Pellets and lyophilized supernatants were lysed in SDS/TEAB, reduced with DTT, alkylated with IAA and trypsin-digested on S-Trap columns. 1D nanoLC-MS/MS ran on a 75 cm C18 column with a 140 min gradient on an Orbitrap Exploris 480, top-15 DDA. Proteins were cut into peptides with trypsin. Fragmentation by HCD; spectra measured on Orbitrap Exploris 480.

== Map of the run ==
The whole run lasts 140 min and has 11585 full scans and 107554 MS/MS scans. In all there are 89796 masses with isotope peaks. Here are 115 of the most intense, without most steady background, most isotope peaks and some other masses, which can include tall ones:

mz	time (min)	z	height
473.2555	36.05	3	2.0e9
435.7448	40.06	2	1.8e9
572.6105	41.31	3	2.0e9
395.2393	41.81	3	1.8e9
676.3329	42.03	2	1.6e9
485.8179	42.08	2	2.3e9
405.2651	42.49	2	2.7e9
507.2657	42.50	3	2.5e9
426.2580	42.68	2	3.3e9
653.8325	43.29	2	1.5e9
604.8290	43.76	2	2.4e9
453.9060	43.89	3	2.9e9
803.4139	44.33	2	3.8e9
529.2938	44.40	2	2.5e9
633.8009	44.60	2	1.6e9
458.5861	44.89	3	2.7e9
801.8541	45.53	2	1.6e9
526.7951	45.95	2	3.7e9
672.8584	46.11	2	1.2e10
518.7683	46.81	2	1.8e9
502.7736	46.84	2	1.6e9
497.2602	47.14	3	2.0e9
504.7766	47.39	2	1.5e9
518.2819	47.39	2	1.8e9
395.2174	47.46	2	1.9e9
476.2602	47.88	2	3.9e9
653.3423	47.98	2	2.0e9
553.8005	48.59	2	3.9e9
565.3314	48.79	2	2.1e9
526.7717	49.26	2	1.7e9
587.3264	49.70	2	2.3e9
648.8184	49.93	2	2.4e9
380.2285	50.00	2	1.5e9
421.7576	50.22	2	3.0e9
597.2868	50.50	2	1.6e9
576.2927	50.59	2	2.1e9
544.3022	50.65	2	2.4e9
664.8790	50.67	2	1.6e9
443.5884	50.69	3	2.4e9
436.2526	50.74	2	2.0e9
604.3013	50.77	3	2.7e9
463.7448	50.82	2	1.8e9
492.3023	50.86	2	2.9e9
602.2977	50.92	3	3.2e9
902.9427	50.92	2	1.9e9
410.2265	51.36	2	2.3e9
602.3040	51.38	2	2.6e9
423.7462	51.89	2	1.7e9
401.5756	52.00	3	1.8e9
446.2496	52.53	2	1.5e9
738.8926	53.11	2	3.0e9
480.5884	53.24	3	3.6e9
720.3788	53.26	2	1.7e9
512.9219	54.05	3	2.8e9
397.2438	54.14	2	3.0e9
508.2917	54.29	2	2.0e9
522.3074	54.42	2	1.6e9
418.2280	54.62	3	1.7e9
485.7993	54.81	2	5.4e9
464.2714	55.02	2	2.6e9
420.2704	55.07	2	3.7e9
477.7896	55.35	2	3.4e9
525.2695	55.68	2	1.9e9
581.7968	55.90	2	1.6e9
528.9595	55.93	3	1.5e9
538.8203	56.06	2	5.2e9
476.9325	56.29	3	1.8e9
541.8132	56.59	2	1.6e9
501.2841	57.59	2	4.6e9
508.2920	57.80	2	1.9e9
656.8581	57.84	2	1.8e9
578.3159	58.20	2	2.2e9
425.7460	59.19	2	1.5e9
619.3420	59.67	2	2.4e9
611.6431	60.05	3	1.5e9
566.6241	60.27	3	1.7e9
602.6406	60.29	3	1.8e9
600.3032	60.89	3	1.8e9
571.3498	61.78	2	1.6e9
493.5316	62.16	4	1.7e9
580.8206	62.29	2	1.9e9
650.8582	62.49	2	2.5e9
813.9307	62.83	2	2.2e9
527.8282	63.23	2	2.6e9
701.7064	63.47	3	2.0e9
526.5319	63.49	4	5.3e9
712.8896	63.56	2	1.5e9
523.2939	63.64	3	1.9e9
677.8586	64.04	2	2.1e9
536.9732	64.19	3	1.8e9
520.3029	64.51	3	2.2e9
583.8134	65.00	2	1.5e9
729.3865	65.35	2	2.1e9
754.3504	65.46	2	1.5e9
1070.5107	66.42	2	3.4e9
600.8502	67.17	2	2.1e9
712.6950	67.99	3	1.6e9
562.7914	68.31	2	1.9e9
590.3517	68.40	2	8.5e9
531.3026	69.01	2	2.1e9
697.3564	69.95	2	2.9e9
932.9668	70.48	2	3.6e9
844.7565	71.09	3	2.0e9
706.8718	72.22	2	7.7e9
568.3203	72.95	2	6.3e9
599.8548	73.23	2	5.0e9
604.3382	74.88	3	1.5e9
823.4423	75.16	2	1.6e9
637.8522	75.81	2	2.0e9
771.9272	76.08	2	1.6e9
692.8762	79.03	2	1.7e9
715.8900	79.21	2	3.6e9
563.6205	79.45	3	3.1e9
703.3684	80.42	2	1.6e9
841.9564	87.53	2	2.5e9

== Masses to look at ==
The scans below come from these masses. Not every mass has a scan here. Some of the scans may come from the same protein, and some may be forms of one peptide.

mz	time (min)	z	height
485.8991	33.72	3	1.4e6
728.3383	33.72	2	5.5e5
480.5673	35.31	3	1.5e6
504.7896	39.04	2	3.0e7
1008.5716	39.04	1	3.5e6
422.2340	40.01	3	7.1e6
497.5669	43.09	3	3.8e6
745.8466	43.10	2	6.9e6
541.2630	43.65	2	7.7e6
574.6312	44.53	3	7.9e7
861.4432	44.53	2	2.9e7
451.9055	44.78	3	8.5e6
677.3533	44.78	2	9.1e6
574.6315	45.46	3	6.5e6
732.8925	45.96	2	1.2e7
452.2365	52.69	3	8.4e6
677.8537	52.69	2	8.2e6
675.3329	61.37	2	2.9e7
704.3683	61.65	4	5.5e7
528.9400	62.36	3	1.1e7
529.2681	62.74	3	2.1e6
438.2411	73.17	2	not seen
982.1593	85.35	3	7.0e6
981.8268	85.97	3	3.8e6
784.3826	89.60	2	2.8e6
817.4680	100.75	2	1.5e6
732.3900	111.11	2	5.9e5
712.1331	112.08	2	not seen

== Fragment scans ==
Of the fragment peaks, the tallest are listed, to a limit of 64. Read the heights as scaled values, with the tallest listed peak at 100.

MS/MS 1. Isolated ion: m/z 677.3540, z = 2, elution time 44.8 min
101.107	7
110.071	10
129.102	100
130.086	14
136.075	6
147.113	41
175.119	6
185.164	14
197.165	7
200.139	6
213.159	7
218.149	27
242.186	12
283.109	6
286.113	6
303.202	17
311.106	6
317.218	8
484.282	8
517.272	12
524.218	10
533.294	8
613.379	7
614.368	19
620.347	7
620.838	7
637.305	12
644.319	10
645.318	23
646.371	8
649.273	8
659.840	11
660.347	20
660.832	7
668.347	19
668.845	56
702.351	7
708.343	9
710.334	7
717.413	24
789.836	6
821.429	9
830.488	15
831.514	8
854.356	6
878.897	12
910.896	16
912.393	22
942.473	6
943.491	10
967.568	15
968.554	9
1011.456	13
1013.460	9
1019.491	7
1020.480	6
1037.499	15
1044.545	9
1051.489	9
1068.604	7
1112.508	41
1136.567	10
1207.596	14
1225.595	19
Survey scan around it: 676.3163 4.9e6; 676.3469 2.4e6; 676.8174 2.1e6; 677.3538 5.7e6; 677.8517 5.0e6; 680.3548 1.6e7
ID: NGNTHLALSEVAK, probable, 90%
Identified fragments: 147.11 [y1], 218.15 [y2], 317.22 [y3], 533.29 [y5], 646.37 [y6], 717.41 [y7], 830.49 [y8], 967.57 [y9], 484.28 [y9++], 1068.60 [y10], 620.35 [y12++], 286.11 [b3], 524.22 [b5], 637.31 [b6], 708.34 [b7], 821.43 [b8], 1037.50 [b10], 1136.57 [b11], 1207.60 [b12], 129.10 [y1-H2O], 130.09 [y1-NH3], 200.14 [y2-H2O], 1019.49 [b10-H2O], 1020.48 [b10-NH3], 668.35 [precursor-H2O++], 668.85 [precursor-NH3++], 101.11 [Imm-K], 110.07 [Imm-H]
Apparently also in the isolation window: M(ox)YTIQANPSGTR (2+), giving 175.12 [y1], 311.11 [b2], 517.27 [y5], 702.35 [y7], 943.49 [y9], 1044.55 [y10]

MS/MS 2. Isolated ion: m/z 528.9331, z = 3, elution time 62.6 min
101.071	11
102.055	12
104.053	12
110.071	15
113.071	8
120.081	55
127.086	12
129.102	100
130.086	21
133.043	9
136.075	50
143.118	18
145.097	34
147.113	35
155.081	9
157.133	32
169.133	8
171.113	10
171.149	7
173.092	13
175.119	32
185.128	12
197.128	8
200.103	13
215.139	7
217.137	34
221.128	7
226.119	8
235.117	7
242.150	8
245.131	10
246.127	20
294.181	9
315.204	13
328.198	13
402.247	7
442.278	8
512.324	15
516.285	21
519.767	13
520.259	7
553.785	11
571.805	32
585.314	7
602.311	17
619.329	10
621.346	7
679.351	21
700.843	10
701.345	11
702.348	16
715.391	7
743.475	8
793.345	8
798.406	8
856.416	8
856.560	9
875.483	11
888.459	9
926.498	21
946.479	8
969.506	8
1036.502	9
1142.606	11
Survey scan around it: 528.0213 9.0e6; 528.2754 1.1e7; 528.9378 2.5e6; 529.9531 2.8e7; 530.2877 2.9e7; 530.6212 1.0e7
ID: C(cam)IFKDELYNNIR, confident, 99%
Identified fragments: 175.12 [y1], 402.25 [y3], 516.29 [y4], 679.35 [y5], 1036.50 [y8], 793.35 [b6], 133.04 [a1], 246.13 [a2], 102.06 [Imm-E], 120.08 [Imm-F], 136.08 [Imm-Y]

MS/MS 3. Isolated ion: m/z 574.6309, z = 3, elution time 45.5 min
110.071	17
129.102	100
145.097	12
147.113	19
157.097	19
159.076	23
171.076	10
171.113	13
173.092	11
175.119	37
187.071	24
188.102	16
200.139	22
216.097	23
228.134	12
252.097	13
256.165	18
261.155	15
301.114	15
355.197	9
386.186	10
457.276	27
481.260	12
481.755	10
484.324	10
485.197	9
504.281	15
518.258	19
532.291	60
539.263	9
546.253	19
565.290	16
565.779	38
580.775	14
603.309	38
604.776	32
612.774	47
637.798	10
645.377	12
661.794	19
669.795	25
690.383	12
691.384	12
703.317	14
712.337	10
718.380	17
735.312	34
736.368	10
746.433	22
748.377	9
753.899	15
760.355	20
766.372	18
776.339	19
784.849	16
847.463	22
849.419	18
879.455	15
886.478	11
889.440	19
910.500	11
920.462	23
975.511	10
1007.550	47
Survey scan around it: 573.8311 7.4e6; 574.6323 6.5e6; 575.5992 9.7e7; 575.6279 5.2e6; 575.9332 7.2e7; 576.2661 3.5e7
ID: NTADGQKPPEAEPLVR, probable, 90%
Identified fragments: 175.12 [y1], 484.32 [y4], 910.50 [y8], 1007.55 [y9], 504.28 [y9++], 718.38 [y13++], 753.90 [y14++], 216.10 [b2], 546.25 [b11-H2O++], 188.10 [a2]

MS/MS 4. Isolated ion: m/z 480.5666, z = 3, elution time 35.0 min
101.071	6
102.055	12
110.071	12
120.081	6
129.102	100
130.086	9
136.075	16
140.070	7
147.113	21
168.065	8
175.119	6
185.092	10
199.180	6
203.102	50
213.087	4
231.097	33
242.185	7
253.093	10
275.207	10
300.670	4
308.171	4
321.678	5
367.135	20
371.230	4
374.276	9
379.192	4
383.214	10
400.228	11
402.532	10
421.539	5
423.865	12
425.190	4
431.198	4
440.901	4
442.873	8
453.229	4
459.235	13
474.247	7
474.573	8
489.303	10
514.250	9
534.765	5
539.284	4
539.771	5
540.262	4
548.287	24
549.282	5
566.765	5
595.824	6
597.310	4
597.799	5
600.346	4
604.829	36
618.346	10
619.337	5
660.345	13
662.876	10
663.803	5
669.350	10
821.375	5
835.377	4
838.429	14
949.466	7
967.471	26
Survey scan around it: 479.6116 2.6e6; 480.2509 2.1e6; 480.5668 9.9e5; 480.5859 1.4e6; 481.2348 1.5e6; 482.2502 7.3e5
ID: LGHM(ox)VEDKMHAR, probable, 90%
Identified fragments: 175.12 [y1], 383.21 [y3], 514.25 [y4], 321.68 [y5++], 379.19 [y6++], 566.77 [y9++], 423.87 [y10+++], 663.80 [y11++], 442.87 [y11+++], 308.17 [b3], 967.47 [y8-H2O], 534.77 [y9-CH4SO++], 459.24 [precursor-CH4SO+++], 102.06 [Imm-E], 110.07 [Imm-H]
Apparently also in the isolation window: TEIKEGYEDVKK (3+), giving 147.11 [y1], 231.10 [b2], 275.21 [y2], 374.28 [y3], 489.30 [y4], 618.35 [y5], 838.43 [y7]

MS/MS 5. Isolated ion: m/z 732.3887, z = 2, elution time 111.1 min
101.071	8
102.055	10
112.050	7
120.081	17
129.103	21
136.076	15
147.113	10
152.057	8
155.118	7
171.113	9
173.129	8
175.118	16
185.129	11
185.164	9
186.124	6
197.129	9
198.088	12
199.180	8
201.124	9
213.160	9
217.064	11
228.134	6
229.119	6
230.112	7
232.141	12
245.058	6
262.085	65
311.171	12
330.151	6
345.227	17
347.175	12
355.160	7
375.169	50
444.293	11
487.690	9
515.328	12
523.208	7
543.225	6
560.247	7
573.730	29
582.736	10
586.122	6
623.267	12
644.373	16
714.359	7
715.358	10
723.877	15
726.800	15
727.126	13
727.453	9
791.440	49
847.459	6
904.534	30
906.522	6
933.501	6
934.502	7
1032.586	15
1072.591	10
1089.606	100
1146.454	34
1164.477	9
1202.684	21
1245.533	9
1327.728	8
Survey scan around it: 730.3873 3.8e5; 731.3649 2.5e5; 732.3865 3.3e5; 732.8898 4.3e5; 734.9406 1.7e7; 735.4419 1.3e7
ID: M(ox)NIGQIFEAVLGR, confident, 99%
Identified fragments: 175.12 [y1], 232.14 [y2], 345.23 [y3], 444.29 [y4], 515.33 [y5], 644.37 [y6], 791.44 [y7], 904.53 [y8], 1032.59 [y9], 1089.61 [y10], 1202.68 [y11], 262.09 [b2], 375.17 [b3], 560.25 [b5], 1072.59 [y10-NH3], 198.09 [b2-CH4SO], 245.06 [b2-NH3], 311.17 [b3-CH4SO], 543.23 [b5-NH3], 347.18 [a3], 723.88 [precursor-NH3++], 171.11 [int. IG], 185.16 [int. VL-CO], 213.16 [int. VL], 228.13 [int. NI], 101.07 [Imm-Q], 102.06 [Imm-E], 120.08 [Imm-F]

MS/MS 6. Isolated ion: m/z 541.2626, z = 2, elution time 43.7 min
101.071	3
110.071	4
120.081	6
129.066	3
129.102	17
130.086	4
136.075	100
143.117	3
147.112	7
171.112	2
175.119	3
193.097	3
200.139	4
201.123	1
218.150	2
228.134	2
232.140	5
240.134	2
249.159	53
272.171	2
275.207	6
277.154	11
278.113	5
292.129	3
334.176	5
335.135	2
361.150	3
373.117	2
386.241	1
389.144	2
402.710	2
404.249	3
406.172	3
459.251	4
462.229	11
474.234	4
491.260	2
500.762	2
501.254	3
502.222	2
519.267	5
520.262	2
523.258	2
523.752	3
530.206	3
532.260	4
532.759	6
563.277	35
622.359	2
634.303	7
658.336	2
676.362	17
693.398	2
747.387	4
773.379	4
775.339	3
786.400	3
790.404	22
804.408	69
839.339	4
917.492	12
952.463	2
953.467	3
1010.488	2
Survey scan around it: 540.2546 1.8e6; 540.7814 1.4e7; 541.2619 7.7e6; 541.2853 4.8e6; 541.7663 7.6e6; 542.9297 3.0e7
ID: AGYNLTTEGR, probable, 90%
Identified fragments: 175.12 [y1], 232.14 [y2], 462.23 [y4], 563.28 [y5], 676.36 [y6], 790.40 [y7], 953.47 [y8], 1010.49 [y9], 129.07 [b2], 292.13 [b3], 406.17 [b4], 773.38 [y7-NH3], 389.14 [b4-NH3], 101.07 [a2], 532.26 [precursor-H2O++], 532.76 [precursor-NH3++], 200.14 [int. NL-CO], 228.13 [int. NL], 278.11 [int. YN], 335.14 [int. GYN], 136.08 [Imm-Y]
Apparently also in the isolation window: YLGLDDEKK (2+), giving 147.11 [y1], 275.21 [y2], 277.15 [b2], 334.18 [b3], 404.25 [y3], 634.30 [y5], 747.39 [y6], 804.41 [y7], 917.49 [y8]

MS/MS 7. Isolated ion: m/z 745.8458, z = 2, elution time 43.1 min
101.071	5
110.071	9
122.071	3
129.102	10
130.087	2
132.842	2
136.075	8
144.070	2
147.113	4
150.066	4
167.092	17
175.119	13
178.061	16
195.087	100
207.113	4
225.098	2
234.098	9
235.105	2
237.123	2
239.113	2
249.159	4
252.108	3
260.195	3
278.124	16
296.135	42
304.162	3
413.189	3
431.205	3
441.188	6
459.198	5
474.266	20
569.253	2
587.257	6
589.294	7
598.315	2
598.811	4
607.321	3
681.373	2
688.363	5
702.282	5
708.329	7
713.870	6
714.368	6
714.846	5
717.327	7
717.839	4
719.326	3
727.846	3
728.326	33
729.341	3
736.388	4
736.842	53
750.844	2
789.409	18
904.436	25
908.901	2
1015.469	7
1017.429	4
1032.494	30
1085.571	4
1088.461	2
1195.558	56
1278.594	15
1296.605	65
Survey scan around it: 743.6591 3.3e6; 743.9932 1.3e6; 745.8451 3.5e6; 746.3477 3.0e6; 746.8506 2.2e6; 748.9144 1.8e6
ID: GHTYQDTVDAVER, confident, 99%
Identified fragments: 175.12 [y1], 304.16 [y2], 474.27 [y4], 589.29 [y5], 688.36 [y6], 789.41 [y7], 904.44 [y8], 1032.49 [y9], 1195.56 [y10], 1296.61 [y11], 195.09 [b2], 296.14 [b3], 459.20 [b4], 587.26 [b5], 702.28 [b6], 1017.43 [b9], 1088.46 [b10], 1015.47 [y9-NH3], 1278.59 [y11-H2O], 708.33 [y12-H2O++], 278.12 [b3-H2O], 441.19 [b4-H2O], 167.09 [a2], 431.21 [a4], 736.84 [precursor-H2O++], 239.11 [int. HT], 101.07 [Imm-Q], 110.07 [Imm-H], 136.08 [Imm-Y]

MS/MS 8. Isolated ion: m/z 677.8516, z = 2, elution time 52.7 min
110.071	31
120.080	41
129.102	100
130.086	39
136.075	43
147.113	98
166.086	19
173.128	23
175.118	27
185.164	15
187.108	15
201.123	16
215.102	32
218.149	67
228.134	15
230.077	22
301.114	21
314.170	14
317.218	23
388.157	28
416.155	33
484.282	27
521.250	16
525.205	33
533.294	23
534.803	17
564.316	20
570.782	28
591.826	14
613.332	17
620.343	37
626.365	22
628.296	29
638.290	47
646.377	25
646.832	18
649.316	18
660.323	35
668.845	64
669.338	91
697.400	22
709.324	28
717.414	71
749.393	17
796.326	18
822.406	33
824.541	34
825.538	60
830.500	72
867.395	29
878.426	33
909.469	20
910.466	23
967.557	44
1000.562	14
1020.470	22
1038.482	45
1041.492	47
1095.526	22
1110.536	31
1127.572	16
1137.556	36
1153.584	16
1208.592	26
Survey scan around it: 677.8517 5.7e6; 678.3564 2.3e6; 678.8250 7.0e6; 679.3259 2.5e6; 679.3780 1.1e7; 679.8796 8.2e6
Relative to scan 1, this peptide measures about 1.00 Da heavier. The peaks in common include scan 1's y3, y5, y6, y7, y8, y9, y9++ and y12++. Shifted by that mass: scan 1's b5 to 525.21, b6 to 638.29, b7 to 709.32, b8 to 822.41, b10 to 1038.48.
ID: N(deam)GNTHLALSEVAK, confident, 99%
Identified fragments: 147.11 [y1], 218.15 [y2], 317.22 [y3], 533.29 [y5], 646.38 [y6], 717.41 [y7], 830.50 [y8], 967.56 [y9], 484.28 [y9++], 534.80 [y10++], 591.83 [y11++], 620.34 [y12++], 525.21 [b5], 638.29 [b6], 709.32 [b7], 822.41 [b8], 1038.48 [b10], 1137.56 [b11], 1208.59 [b12], 129.10 [y1-H2O], 130.09 [y1-NH3], 201.12 [y2-NH3], 1020.47 [b10-H2O], 668.85 [precursor-H2O++], 669.34 [precursor-NH3++], 110.07 [Imm-H]

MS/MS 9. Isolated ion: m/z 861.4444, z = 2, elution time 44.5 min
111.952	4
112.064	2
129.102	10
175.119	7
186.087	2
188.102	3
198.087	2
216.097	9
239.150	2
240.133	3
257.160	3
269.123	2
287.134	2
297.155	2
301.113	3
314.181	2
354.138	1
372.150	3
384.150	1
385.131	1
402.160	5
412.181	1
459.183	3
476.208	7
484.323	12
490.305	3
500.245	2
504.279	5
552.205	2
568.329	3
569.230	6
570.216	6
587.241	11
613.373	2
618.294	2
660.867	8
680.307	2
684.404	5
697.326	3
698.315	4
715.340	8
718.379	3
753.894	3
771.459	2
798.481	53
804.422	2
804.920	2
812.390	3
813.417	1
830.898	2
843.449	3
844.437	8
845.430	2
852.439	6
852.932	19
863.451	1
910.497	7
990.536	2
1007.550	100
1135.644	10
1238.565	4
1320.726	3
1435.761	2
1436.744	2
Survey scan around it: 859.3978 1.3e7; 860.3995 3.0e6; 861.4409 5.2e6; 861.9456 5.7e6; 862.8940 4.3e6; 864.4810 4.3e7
Same neutral mass as scan 3, in a different charge state. Recurring here: that scan's b2, y1, y4, y8, y9, y9++, y13++ and y14++.
ID: NTADGQKPPEAEPLVR, confident, 99%
Identified fragments: 175.12 [y1], 484.32 [y4], 684.40 [y6], 910.50 [y8], 1007.55 [y9], 504.28 [y9++], 1135.64 [y10], 568.33 [y10++], 1320.73 [y12], 660.87 [y12++], 1435.76 [y13], 718.38 [y13++], 753.89 [y14++], 804.42 [y15++], 216.10 [b2], 287.13 [b3], 402.16 [b4], 459.18 [b5], 587.24 [b6], 715.34 [b7], 812.39 [b8], 1238.57 [b12], 257.16 [y2-NH3], 198.09 [b2-H2O], 269.12 [b3-H2O], 384.15 [b4-H2O], 385.13 [b4-NH3], 569.23 [b6-H2O], 570.22 [b6-NH3], 697.33 [b7-H2O], 698.32 [b7-NH3], 188.10 [a2], 852.44 [precursor-H2O++], 852.93 [precursor-NH3++], 186.09 [int. GQ], 301.11 [int. DGQ], 314.18 [int. GQK], 372.15 [int. ADGQ], 804.92 [y15++ isotope]

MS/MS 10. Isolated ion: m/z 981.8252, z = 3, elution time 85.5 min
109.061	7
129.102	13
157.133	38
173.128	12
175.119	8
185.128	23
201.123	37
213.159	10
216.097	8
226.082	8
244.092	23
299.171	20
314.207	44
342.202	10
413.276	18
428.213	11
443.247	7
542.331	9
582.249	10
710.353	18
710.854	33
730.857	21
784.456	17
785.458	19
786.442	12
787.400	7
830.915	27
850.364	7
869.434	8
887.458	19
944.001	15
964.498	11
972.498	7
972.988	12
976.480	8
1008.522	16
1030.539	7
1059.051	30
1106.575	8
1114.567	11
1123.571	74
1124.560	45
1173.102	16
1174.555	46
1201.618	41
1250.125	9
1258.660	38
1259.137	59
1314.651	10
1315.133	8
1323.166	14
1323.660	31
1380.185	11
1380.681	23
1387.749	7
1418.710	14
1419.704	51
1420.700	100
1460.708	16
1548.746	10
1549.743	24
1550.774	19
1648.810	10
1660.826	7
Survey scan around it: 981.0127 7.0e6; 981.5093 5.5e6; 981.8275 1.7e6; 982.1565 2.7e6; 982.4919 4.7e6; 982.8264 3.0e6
ID: ALNENGVETEIISIGTKPVQGC(cam)IAC(cam)NR, confident, 99%
Identified fragments: 175.12 [y1], 850.36 [y7], 1174.56 [y10], 1460.71 [y13], 730.86 [y13++], 787.40 [y14++], 1660.83 [y15], 830.92 [y15++], 887.46 [y16++], 944.00 [y17++], 1008.52 [y18++], 1059.05 [y19++], 1123.57 [y20++], 1173.10 [y21++], 1201.62 [y22++], 1323.17 [y24++], 1380.19 [y25++], 185.13 [b2], 299.17 [b3], 428.21 [b4], 1114.57 [y20-H2O++], 1250.13 [y23-NH3++], 1314.65 [y24-NH3++], 582.25 [b6-NH3], 157.13 [a2], 314.21 [int. IIS], 443.25 [int. EIIS], 1323.66 [y24++ isotope], 1380.68 [y25++ isotope]

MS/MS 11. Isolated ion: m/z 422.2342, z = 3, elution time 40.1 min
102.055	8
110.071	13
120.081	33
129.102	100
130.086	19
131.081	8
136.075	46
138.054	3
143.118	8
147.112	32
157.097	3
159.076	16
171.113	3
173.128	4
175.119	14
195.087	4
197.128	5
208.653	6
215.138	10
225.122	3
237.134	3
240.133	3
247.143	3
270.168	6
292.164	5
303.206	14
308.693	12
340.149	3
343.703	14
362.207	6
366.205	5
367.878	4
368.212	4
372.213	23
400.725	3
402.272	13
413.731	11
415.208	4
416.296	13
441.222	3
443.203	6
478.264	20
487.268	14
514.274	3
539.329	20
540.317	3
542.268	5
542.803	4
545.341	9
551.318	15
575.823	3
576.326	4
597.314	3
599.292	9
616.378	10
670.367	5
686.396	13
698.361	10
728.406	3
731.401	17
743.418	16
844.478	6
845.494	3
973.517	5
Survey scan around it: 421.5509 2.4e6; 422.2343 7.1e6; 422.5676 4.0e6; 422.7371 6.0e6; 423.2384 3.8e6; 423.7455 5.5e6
ID: YKELDAELKR, confident, 99%
Identified fragments: 175.12 [y1], 416.30 [y3], 208.65 [y3++], 545.34 [y4], 616.38 [y5], 308.69 [y5++], 731.40 [y6], 366.21 [y6++], 844.48 [y7], 973.52 [y8], 487.27 [y8++], 551.32 [y9++], 367.88 [y9+++], 292.16 [b2], 478.26 [y8-H2O++], 542.80 [y9-NH3++], 102.06 [Imm-E], 136.08 [Imm-Y], 368.21 [y9+++ isotope]

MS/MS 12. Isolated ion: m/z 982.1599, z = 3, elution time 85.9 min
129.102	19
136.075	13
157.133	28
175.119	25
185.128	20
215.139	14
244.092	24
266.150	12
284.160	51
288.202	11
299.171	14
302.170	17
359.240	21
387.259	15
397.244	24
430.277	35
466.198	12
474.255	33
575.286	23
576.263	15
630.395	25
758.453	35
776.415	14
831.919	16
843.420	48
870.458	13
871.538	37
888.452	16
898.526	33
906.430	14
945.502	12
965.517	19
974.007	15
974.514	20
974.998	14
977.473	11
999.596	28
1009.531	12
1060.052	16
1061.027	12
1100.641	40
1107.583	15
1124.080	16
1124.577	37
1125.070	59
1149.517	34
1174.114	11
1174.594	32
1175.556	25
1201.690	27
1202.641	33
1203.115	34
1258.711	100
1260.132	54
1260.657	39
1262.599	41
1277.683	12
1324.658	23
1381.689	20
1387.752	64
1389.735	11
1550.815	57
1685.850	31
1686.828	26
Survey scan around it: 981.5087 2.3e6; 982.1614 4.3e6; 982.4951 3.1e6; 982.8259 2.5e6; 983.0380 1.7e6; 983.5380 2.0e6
ID: no confident match

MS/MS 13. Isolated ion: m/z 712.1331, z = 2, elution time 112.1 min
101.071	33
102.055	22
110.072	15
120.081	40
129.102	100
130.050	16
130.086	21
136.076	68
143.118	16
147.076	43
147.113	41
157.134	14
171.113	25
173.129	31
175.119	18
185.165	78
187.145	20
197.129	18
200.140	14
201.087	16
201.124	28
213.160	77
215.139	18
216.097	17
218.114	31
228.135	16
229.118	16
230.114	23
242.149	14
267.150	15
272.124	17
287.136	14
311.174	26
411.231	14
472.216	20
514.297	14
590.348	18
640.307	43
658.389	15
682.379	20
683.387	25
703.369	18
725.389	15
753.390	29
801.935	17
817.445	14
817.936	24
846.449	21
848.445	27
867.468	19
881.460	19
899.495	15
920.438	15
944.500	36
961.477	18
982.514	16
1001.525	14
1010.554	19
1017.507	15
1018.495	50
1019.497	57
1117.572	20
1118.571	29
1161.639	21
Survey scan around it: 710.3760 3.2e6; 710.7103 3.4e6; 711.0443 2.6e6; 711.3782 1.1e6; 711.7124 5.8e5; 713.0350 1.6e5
ID: no peptide assigned

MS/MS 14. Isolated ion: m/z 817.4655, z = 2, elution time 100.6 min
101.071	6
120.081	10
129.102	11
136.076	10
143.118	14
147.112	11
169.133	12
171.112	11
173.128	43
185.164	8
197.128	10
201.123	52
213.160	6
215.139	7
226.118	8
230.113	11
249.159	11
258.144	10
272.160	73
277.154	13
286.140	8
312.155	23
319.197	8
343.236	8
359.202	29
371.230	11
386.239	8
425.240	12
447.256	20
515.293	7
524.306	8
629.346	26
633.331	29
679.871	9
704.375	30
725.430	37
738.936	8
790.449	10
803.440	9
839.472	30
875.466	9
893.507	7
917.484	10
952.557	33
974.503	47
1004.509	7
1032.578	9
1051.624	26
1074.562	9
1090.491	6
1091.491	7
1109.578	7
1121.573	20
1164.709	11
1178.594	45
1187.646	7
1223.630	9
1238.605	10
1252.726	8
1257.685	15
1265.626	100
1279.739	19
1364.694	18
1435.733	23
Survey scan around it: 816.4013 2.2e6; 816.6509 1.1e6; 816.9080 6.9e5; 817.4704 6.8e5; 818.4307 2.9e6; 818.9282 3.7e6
ID: GTPVDIVLNPLGVPSR, confident, 99%
Identified fragments: 359.20 [y3], 515.29 [y5], 725.43 [y7], 839.47 [y8], 952.56 [y9], 1051.62 [y10], 1164.71 [y11], 1279.74 [y12]

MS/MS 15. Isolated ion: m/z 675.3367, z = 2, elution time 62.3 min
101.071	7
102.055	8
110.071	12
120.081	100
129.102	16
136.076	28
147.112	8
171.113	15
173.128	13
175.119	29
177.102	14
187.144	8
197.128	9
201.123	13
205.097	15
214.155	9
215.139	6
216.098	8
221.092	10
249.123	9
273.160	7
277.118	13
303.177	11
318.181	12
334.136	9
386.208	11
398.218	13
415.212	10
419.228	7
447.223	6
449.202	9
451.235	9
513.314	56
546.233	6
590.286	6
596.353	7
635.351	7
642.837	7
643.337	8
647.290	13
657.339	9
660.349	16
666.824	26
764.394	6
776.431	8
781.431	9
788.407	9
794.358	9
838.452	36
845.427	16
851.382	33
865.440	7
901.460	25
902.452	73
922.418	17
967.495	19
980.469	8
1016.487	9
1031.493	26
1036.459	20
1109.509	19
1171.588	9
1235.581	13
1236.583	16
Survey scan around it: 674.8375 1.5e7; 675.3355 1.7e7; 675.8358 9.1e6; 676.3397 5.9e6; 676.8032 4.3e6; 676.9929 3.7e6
ID: ISLNAGFTC(cam)PNR, probable, 90% / ISINAGFTC(cam)PNR, unlikely, 10%
Mass alone cannot separate the I and L versions.
Identified fragments, assuming the first: 175.12 [y1], 386.21 [y3], 647.29 [y5], 794.36 [y6], 851.38 [y7], 922.42 [y8], 1036.46 [y9], 1236.58 [y11], 201.12 [b2], 173.13 [a2], 666.82 [precursor-NH3++], 120.08 [Imm-F]
Apparently also in the isolation window: IGFEGGQM(ox)PLQR (2+), giving 171.11 [b2], 303.18 [y2], 318.18 [b3], 447.22 [b4], 513.31 [y4], 660.35 [y5], 788.41 [y6], 845.43 [y7], 902.45 [y8], 1031.49 [y9], 1235.58 [y11]

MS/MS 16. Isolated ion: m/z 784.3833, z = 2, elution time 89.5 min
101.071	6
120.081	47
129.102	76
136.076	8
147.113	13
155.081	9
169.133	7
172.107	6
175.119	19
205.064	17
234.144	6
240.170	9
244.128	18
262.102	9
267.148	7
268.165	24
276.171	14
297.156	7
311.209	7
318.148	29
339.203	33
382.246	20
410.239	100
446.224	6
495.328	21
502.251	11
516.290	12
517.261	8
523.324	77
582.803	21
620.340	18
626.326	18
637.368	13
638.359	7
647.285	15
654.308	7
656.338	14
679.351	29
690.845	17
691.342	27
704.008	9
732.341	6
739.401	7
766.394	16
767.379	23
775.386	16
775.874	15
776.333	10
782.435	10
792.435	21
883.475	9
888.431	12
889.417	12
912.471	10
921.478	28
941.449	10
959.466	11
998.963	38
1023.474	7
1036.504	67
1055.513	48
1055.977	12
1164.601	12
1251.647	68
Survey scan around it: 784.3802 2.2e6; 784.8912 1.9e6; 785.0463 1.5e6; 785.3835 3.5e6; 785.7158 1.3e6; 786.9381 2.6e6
Relative to scan 2, this peptide measures about 17.03 Da lighter. The peaks in common include that scan's y1, y4, y5 and y8. Moved by the same mass: that scan's b6 to 776.33.
ID: C(pyrocam)IFKDELYNNIR, likely, 75%
Identified fragments: 175.12 [y1], 516.29 [y4], 679.35 [y5], 792.44 [y6], 921.48 [y7], 1036.50 [y8], 1164.60 [y9], 582.80 [y9++], 656.34 [y10++], 647.29 [b5], 776.33 [b6], 889.42 [b7], 775.87 [precursor-NH3++], 120.08 [Imm-F], 136.08 [Imm-Y]

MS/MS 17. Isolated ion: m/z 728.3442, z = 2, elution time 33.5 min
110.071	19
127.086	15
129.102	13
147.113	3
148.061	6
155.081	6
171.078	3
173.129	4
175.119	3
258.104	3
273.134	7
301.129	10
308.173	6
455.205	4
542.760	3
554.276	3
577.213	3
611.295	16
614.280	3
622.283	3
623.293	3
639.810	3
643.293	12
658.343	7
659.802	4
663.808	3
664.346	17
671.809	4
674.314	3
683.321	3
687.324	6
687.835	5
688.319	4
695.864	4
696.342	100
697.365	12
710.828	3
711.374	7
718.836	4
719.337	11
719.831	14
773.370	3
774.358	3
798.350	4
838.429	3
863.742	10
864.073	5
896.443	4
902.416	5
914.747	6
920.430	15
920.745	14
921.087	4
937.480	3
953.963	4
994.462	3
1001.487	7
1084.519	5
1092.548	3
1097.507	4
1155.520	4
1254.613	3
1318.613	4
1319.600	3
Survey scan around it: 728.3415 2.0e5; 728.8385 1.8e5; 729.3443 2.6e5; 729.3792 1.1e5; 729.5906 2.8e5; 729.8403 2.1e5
Against scan 4, the neutral mass is about 16.00 Da heavier. The peaks in common include scan 4's b3 and y1. Moved by the same mass, divided by the ion's charge: that scan's y11++ to 671.81.
ID: LGHM(ox)VEDKM(ox)HAR, confident, 99%
Identified fragments: 175.12 [y1], 658.34 [y5], 773.37 [y6], 902.42 [y7], 1001.49 [y8], 643.29 [y10++], 671.81 [y11++], 308.17 [b3], 455.21 [b4], 554.28 [b5], 683.32 [b6], 798.35 [b7], 1084.52 [y9-CH4SO], 611.30 [y10-CH4SO++], 639.81 [y11-CH4SO++], 719.34 [precursor-H2O++], 719.83 [precursor-NH3++], 110.07 [Imm-H]

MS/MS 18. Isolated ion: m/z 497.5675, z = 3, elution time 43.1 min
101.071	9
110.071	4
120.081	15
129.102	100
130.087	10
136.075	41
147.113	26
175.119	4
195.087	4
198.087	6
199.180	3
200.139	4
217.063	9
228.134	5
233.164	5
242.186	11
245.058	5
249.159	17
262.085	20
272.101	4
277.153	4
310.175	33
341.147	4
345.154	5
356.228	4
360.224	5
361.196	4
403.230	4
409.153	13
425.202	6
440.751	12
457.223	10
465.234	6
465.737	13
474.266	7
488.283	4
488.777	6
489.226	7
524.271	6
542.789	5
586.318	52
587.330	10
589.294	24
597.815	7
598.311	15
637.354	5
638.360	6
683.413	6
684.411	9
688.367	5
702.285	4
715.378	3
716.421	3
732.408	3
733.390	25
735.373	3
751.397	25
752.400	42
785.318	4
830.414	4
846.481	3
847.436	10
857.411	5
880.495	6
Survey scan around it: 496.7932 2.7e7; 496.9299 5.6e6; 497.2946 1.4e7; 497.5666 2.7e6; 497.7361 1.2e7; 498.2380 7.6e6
The same neutral mass as scan 7, at another charge and at about the same time. Shared peaks include that scan's b2, b6, y1, y4, y5 and y6.
ID: GHTYQDTVDAVER, probable, 90%
Identified fragments: 175.12 [y1], 403.23 [y3], 474.27 [y4], 589.29 [y5], 688.37 [y6], 195.09 [b2], 702.29 [b6], 785.32 [b7-H2O], 101.07 [Imm-Q], 110.07 [Imm-H], 136.08 [Imm-Y]
Apparently also in the isolation window: LKNIVDYK (2+), giving 147.11 [y1], 242.19 [b2], 310.18 [y2], 356.23 [b3], 425.20 [y3], 524.27 [y4], 637.35 [y5], 683.41 [b6], 751.40 [y6]

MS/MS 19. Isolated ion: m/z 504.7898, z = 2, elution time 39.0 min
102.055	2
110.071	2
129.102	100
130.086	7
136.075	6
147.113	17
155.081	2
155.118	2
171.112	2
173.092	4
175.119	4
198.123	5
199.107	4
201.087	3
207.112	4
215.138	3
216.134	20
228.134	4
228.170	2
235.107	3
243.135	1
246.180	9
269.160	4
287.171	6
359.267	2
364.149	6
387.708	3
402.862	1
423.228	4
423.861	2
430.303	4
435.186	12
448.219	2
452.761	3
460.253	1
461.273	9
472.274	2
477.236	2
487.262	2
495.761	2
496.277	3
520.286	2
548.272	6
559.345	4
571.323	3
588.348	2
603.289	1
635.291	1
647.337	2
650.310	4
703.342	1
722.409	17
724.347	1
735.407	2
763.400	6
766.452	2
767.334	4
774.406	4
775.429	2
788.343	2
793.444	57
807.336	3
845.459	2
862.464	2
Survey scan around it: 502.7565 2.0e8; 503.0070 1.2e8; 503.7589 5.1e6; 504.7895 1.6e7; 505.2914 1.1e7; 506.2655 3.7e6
ID: SKAYEAIVK, confident, 99%
Identified fragments: 147.11 [y1], 246.18 [y2], 359.27 [y3], 430.30 [y4], 559.35 [y5], 722.41 [y6], 793.44 [y7], 461.27 [y8++], 216.13 [b2], 287.17 [b3], 650.31 [b6], 763.40 [b7], 862.46 [b8], 129.10 [y1-H2O], 130.09 [y1-NH3], 228.17 [y2-H2O], 775.43 [y7-H2O], 452.76 [y8-NH3++], 198.12 [b2-H2O], 199.11 [b2-NH3], 269.16 [b3-H2O], 423.23 [b8-NH3++], 735.41 [a7], 496.28 [precursor-NH3++], 173.09 [int. EA-CO], 201.09 [int. EA], 207.11 [int. AY-CO], 235.11 [int. AY], 364.15 [int. AYE], 435.19 [int. AYEA], 477.24 [int. YEAI], 102.06 [Imm-E], 136.08 [Imm-Y]

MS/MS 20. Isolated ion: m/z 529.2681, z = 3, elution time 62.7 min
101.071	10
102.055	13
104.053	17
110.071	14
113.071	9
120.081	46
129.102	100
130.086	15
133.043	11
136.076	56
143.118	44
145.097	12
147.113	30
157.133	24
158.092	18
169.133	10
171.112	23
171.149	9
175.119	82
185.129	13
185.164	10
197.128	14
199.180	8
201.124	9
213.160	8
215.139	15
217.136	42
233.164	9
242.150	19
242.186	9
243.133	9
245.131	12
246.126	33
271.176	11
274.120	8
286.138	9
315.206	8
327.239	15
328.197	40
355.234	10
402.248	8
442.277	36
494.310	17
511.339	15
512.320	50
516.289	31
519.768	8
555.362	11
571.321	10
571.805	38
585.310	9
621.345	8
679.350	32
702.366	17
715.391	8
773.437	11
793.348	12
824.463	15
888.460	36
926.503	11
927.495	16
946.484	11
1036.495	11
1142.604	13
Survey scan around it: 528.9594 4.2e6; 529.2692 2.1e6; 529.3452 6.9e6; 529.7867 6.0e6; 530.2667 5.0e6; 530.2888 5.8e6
ID: C(cam)IFKDELYNNIR selected as M+1, confident, 99%
Identified fragments: 175.12 [y1], 402.25 [y3], 516.29 [y4], 679.35 [y5], 1036.50 [y8], 274.12 [b2], 793.35 [b6], 158.09 [y1-NH3], 271.18 [y2-NH3], 133.04 [a1], 246.13 [a2], 102.06 [Imm-E], 120.08 [Imm-F], 136.08 [Imm-Y]

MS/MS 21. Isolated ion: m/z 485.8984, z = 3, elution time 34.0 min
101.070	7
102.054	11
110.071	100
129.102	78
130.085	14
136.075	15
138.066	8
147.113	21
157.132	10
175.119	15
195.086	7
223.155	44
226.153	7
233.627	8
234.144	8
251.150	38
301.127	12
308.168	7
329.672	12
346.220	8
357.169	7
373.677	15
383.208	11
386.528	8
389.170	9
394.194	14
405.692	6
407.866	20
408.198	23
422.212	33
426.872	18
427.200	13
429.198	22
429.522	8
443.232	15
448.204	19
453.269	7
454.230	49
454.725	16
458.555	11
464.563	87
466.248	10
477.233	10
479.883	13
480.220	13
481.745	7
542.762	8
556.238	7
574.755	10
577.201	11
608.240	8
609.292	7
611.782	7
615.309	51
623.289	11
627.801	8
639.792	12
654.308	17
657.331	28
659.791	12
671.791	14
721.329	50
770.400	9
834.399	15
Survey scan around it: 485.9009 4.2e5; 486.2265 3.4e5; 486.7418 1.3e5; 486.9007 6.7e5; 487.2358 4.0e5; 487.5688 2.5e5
Relative to scan 4, this peptide measures about 16.00 Da heavier. Shared peaks include that scan's b3, y1 and y3. Shifted by that mass, divided by the ion's charge: scan 4's y5++ to 329.67, y9++ to 574.76, y11++ to 671.79.
ID: LGHM(ox)VEDKM(ox)HAR, probable, 90%
Identified fragments: 175.12 [y1], 383.21 [y3], 329.67 [y5++], 574.76 [y9++], 671.79 [y11++], 308.17 [b3], 466.25 [y4-CH4SO], 639.79 [y11-CH4SO++], 464.56 [precursor-CH4SO+++], 479.88 [precursor-H2O+++], 480.22 [precursor-NH3+++], 102.05 [Imm-E], 110.07 [Imm-H]

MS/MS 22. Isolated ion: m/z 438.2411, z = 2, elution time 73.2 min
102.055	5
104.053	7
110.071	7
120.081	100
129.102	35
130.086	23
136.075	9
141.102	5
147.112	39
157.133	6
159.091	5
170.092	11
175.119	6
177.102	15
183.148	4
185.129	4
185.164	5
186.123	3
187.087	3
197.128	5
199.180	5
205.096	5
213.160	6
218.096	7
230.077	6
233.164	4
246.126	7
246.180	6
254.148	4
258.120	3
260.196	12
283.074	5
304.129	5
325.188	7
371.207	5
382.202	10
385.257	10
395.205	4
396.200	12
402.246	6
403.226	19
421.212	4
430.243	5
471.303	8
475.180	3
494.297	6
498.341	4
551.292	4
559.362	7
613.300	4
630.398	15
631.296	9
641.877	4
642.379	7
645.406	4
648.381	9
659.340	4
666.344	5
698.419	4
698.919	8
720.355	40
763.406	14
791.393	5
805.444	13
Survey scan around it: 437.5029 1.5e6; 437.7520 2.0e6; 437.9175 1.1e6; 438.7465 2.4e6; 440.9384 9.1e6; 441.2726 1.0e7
ID: NMAWLLK, likely, 80%
Identified fragments: 147.11 [y1], 260.20 [y2], 559.36 [y4], 630.40 [y5], 129.10 [y1-H2O], 130.09 [y1-NH3], 218.10 [a2], 104.05 [Imm-M], 159.09 [Imm-W]

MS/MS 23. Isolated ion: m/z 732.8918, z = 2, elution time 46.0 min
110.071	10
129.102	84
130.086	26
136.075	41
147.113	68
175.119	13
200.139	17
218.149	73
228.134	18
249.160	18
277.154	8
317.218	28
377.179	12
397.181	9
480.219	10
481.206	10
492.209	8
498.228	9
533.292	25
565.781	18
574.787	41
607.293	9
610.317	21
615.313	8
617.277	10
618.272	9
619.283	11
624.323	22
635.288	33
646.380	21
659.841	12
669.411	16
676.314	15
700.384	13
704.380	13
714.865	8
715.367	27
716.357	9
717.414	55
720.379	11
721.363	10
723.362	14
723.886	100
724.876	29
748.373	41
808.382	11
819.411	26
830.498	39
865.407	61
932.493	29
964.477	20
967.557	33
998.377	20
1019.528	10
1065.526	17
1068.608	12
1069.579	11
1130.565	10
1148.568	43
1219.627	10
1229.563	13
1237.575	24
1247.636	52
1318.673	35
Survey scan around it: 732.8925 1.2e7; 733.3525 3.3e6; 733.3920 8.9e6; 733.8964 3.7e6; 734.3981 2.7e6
ID: KN(-nh3)GNTHLALSEVAK, unlikely, 35% / KNGN(-nh3)THLALSEVAK, unlikely, 35%
The peaks do not settle the modification site.
Identified fragments, assuming the first: 147.11 [y1], 218.15 [y2], 317.22 [y3], 533.29 [y5], 646.38 [y6], 717.41 [y7], 830.50 [y8], 967.56 [y9], 1068.61 [y10], 397.18 [b4], 498.23 [b5], 635.29 [b6], 748.37 [b7], 819.41 [b8], 932.49 [b9], 1019.53 [b10], 1148.57 [b11], 574.79 [b11++], 1247.64 [b12], 624.32 [b12++], 1318.67 [b13], 659.84 [b13++], 129.10 [y1-H2O], 130.09 [y1-NH3], 200.14 [y2-H2O], 700.38 [y7-NH3], 480.22 [b5-H2O], 481.21 [b5-NH3], 617.28 [b6-H2O], 1130.57 [b11-H2O], 565.78 [b11-H2O++], 615.31 [b12-H2O++], 607.29 [a6], 720.38 [a7], 723.89 [precursor-H2O++], 110.07 [Imm-H]

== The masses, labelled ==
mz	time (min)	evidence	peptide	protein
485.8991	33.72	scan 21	LGHM(ox)VEDKM(ox)HAR	rpoB
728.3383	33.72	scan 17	LGHM(ox)VEDKM(ox)HAR	rpoB
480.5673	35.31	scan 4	LGHM(ox)VEDKMHAR	rpoB
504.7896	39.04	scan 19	SKAYEAIVK	rpoB
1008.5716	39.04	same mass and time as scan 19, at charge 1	SKAYEAIVK	rpoB
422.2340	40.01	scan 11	YKELDAELKR	rpoB
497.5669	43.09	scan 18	GHTYQDTVDAVER	Coproporphyrinogen III oxidase (A0A6N2WDG9)
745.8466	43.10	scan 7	GHTYQDTVDAVER	Coproporphyrinogen III oxidase (A0A6N2WDG9)
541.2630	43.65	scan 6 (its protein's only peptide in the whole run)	AGYNLTTEGR	Uncharacterized protein (A0A4Q5HBA6) (rests on one peptide)
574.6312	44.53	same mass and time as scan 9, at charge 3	NTADGQKPPEAEPLVR	Flavodoxin family protein (A0A3E4KW21)
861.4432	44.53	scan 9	NTADGQKPPEAEPLVR	Flavodoxin family protein (A0A3E4KW21)
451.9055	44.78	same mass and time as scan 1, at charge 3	NGNTHLALSEVAK	Flavodoxin family protein (A0A3E4KW21)
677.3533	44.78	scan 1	NGNTHLALSEVAK	Flavodoxin family protein (A0A3E4KW21)
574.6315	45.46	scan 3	NTADGQKPPEAEPLVR	Flavodoxin family protein (A0A3E4KW21)
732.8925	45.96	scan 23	KN(-nh3)GNTHLALSEVAK (only a guess)	Flavodoxin family protein (A0A3E4KW21), if the peptide is right
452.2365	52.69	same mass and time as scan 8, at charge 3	N(deam)GNTHLALSEVAK	Flavodoxin family protein (A0A3E4KW21)
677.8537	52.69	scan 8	N(deam)GNTHLALSEVAK	Flavodoxin family protein (A0A3E4KW21)
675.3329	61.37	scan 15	ISLNAGFTC(cam)PNR	Coproporphyrinogen III oxidase (A0A6N2WDG9)
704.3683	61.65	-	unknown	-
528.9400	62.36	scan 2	C(cam)IFKDELYNNIR	Flavodoxin family protein (A0A3E4KW21)
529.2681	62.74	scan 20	C(cam)IFKDELYNNIR selected as M+1	Flavodoxin family protein (A0A3E4KW21)
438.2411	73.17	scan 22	NMAWLLK (uncertain)	Flavodoxin family protein (A0A3E4KW21), if the peptide is right
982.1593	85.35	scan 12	unknown	-
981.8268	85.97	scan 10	ALNENGVETEIISIGTKPVQGC(cam)IAC(cam)NR	Flavodoxin family protein (A0A3E4KW21)
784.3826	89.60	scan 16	C(pyrocam)IFKDELYNNIR (uncertain)	Flavodoxin family protein (A0A3E4KW21), if the peptide is right
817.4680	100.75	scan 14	GTPVDIVLNPLGVPSR	rpoB
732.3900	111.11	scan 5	M(ox)NIGQIFEAVLGR	rpoB
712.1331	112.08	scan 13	unknown	-

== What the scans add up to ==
- Scans 1, 2, 3, 8, 9, 10 and 20: 4 peptides of Flavodoxin family protein (DWX27_07495, A0A3E4KW21, Bacteroides intestinalis). These scans cover residues 13-52, 59-70 and 184-199 of its 204 residues. Scans 16, 22 and 23 may belong here too.
- Scans 4, 5, 11, 14, 17, 19 and 21: 5 peptides of DNA-directed RNA polymerase subunit beta (rpoB, A0A4Q5HJ40, Bacteroides intestinalis). These scans cover residues 1006-1015, 1075-1103, 1165-1176 and 1232-1240 of its 1270 residues.
- Scans 7, 15 and 18: 2 peptides of Coproporphyrinogen III oxidase (BILFYP9_03322, A0A6N2WDG9, Bacteroides intestinalis). These scans cover residues 26-37 and 164-176 of its 309 residues.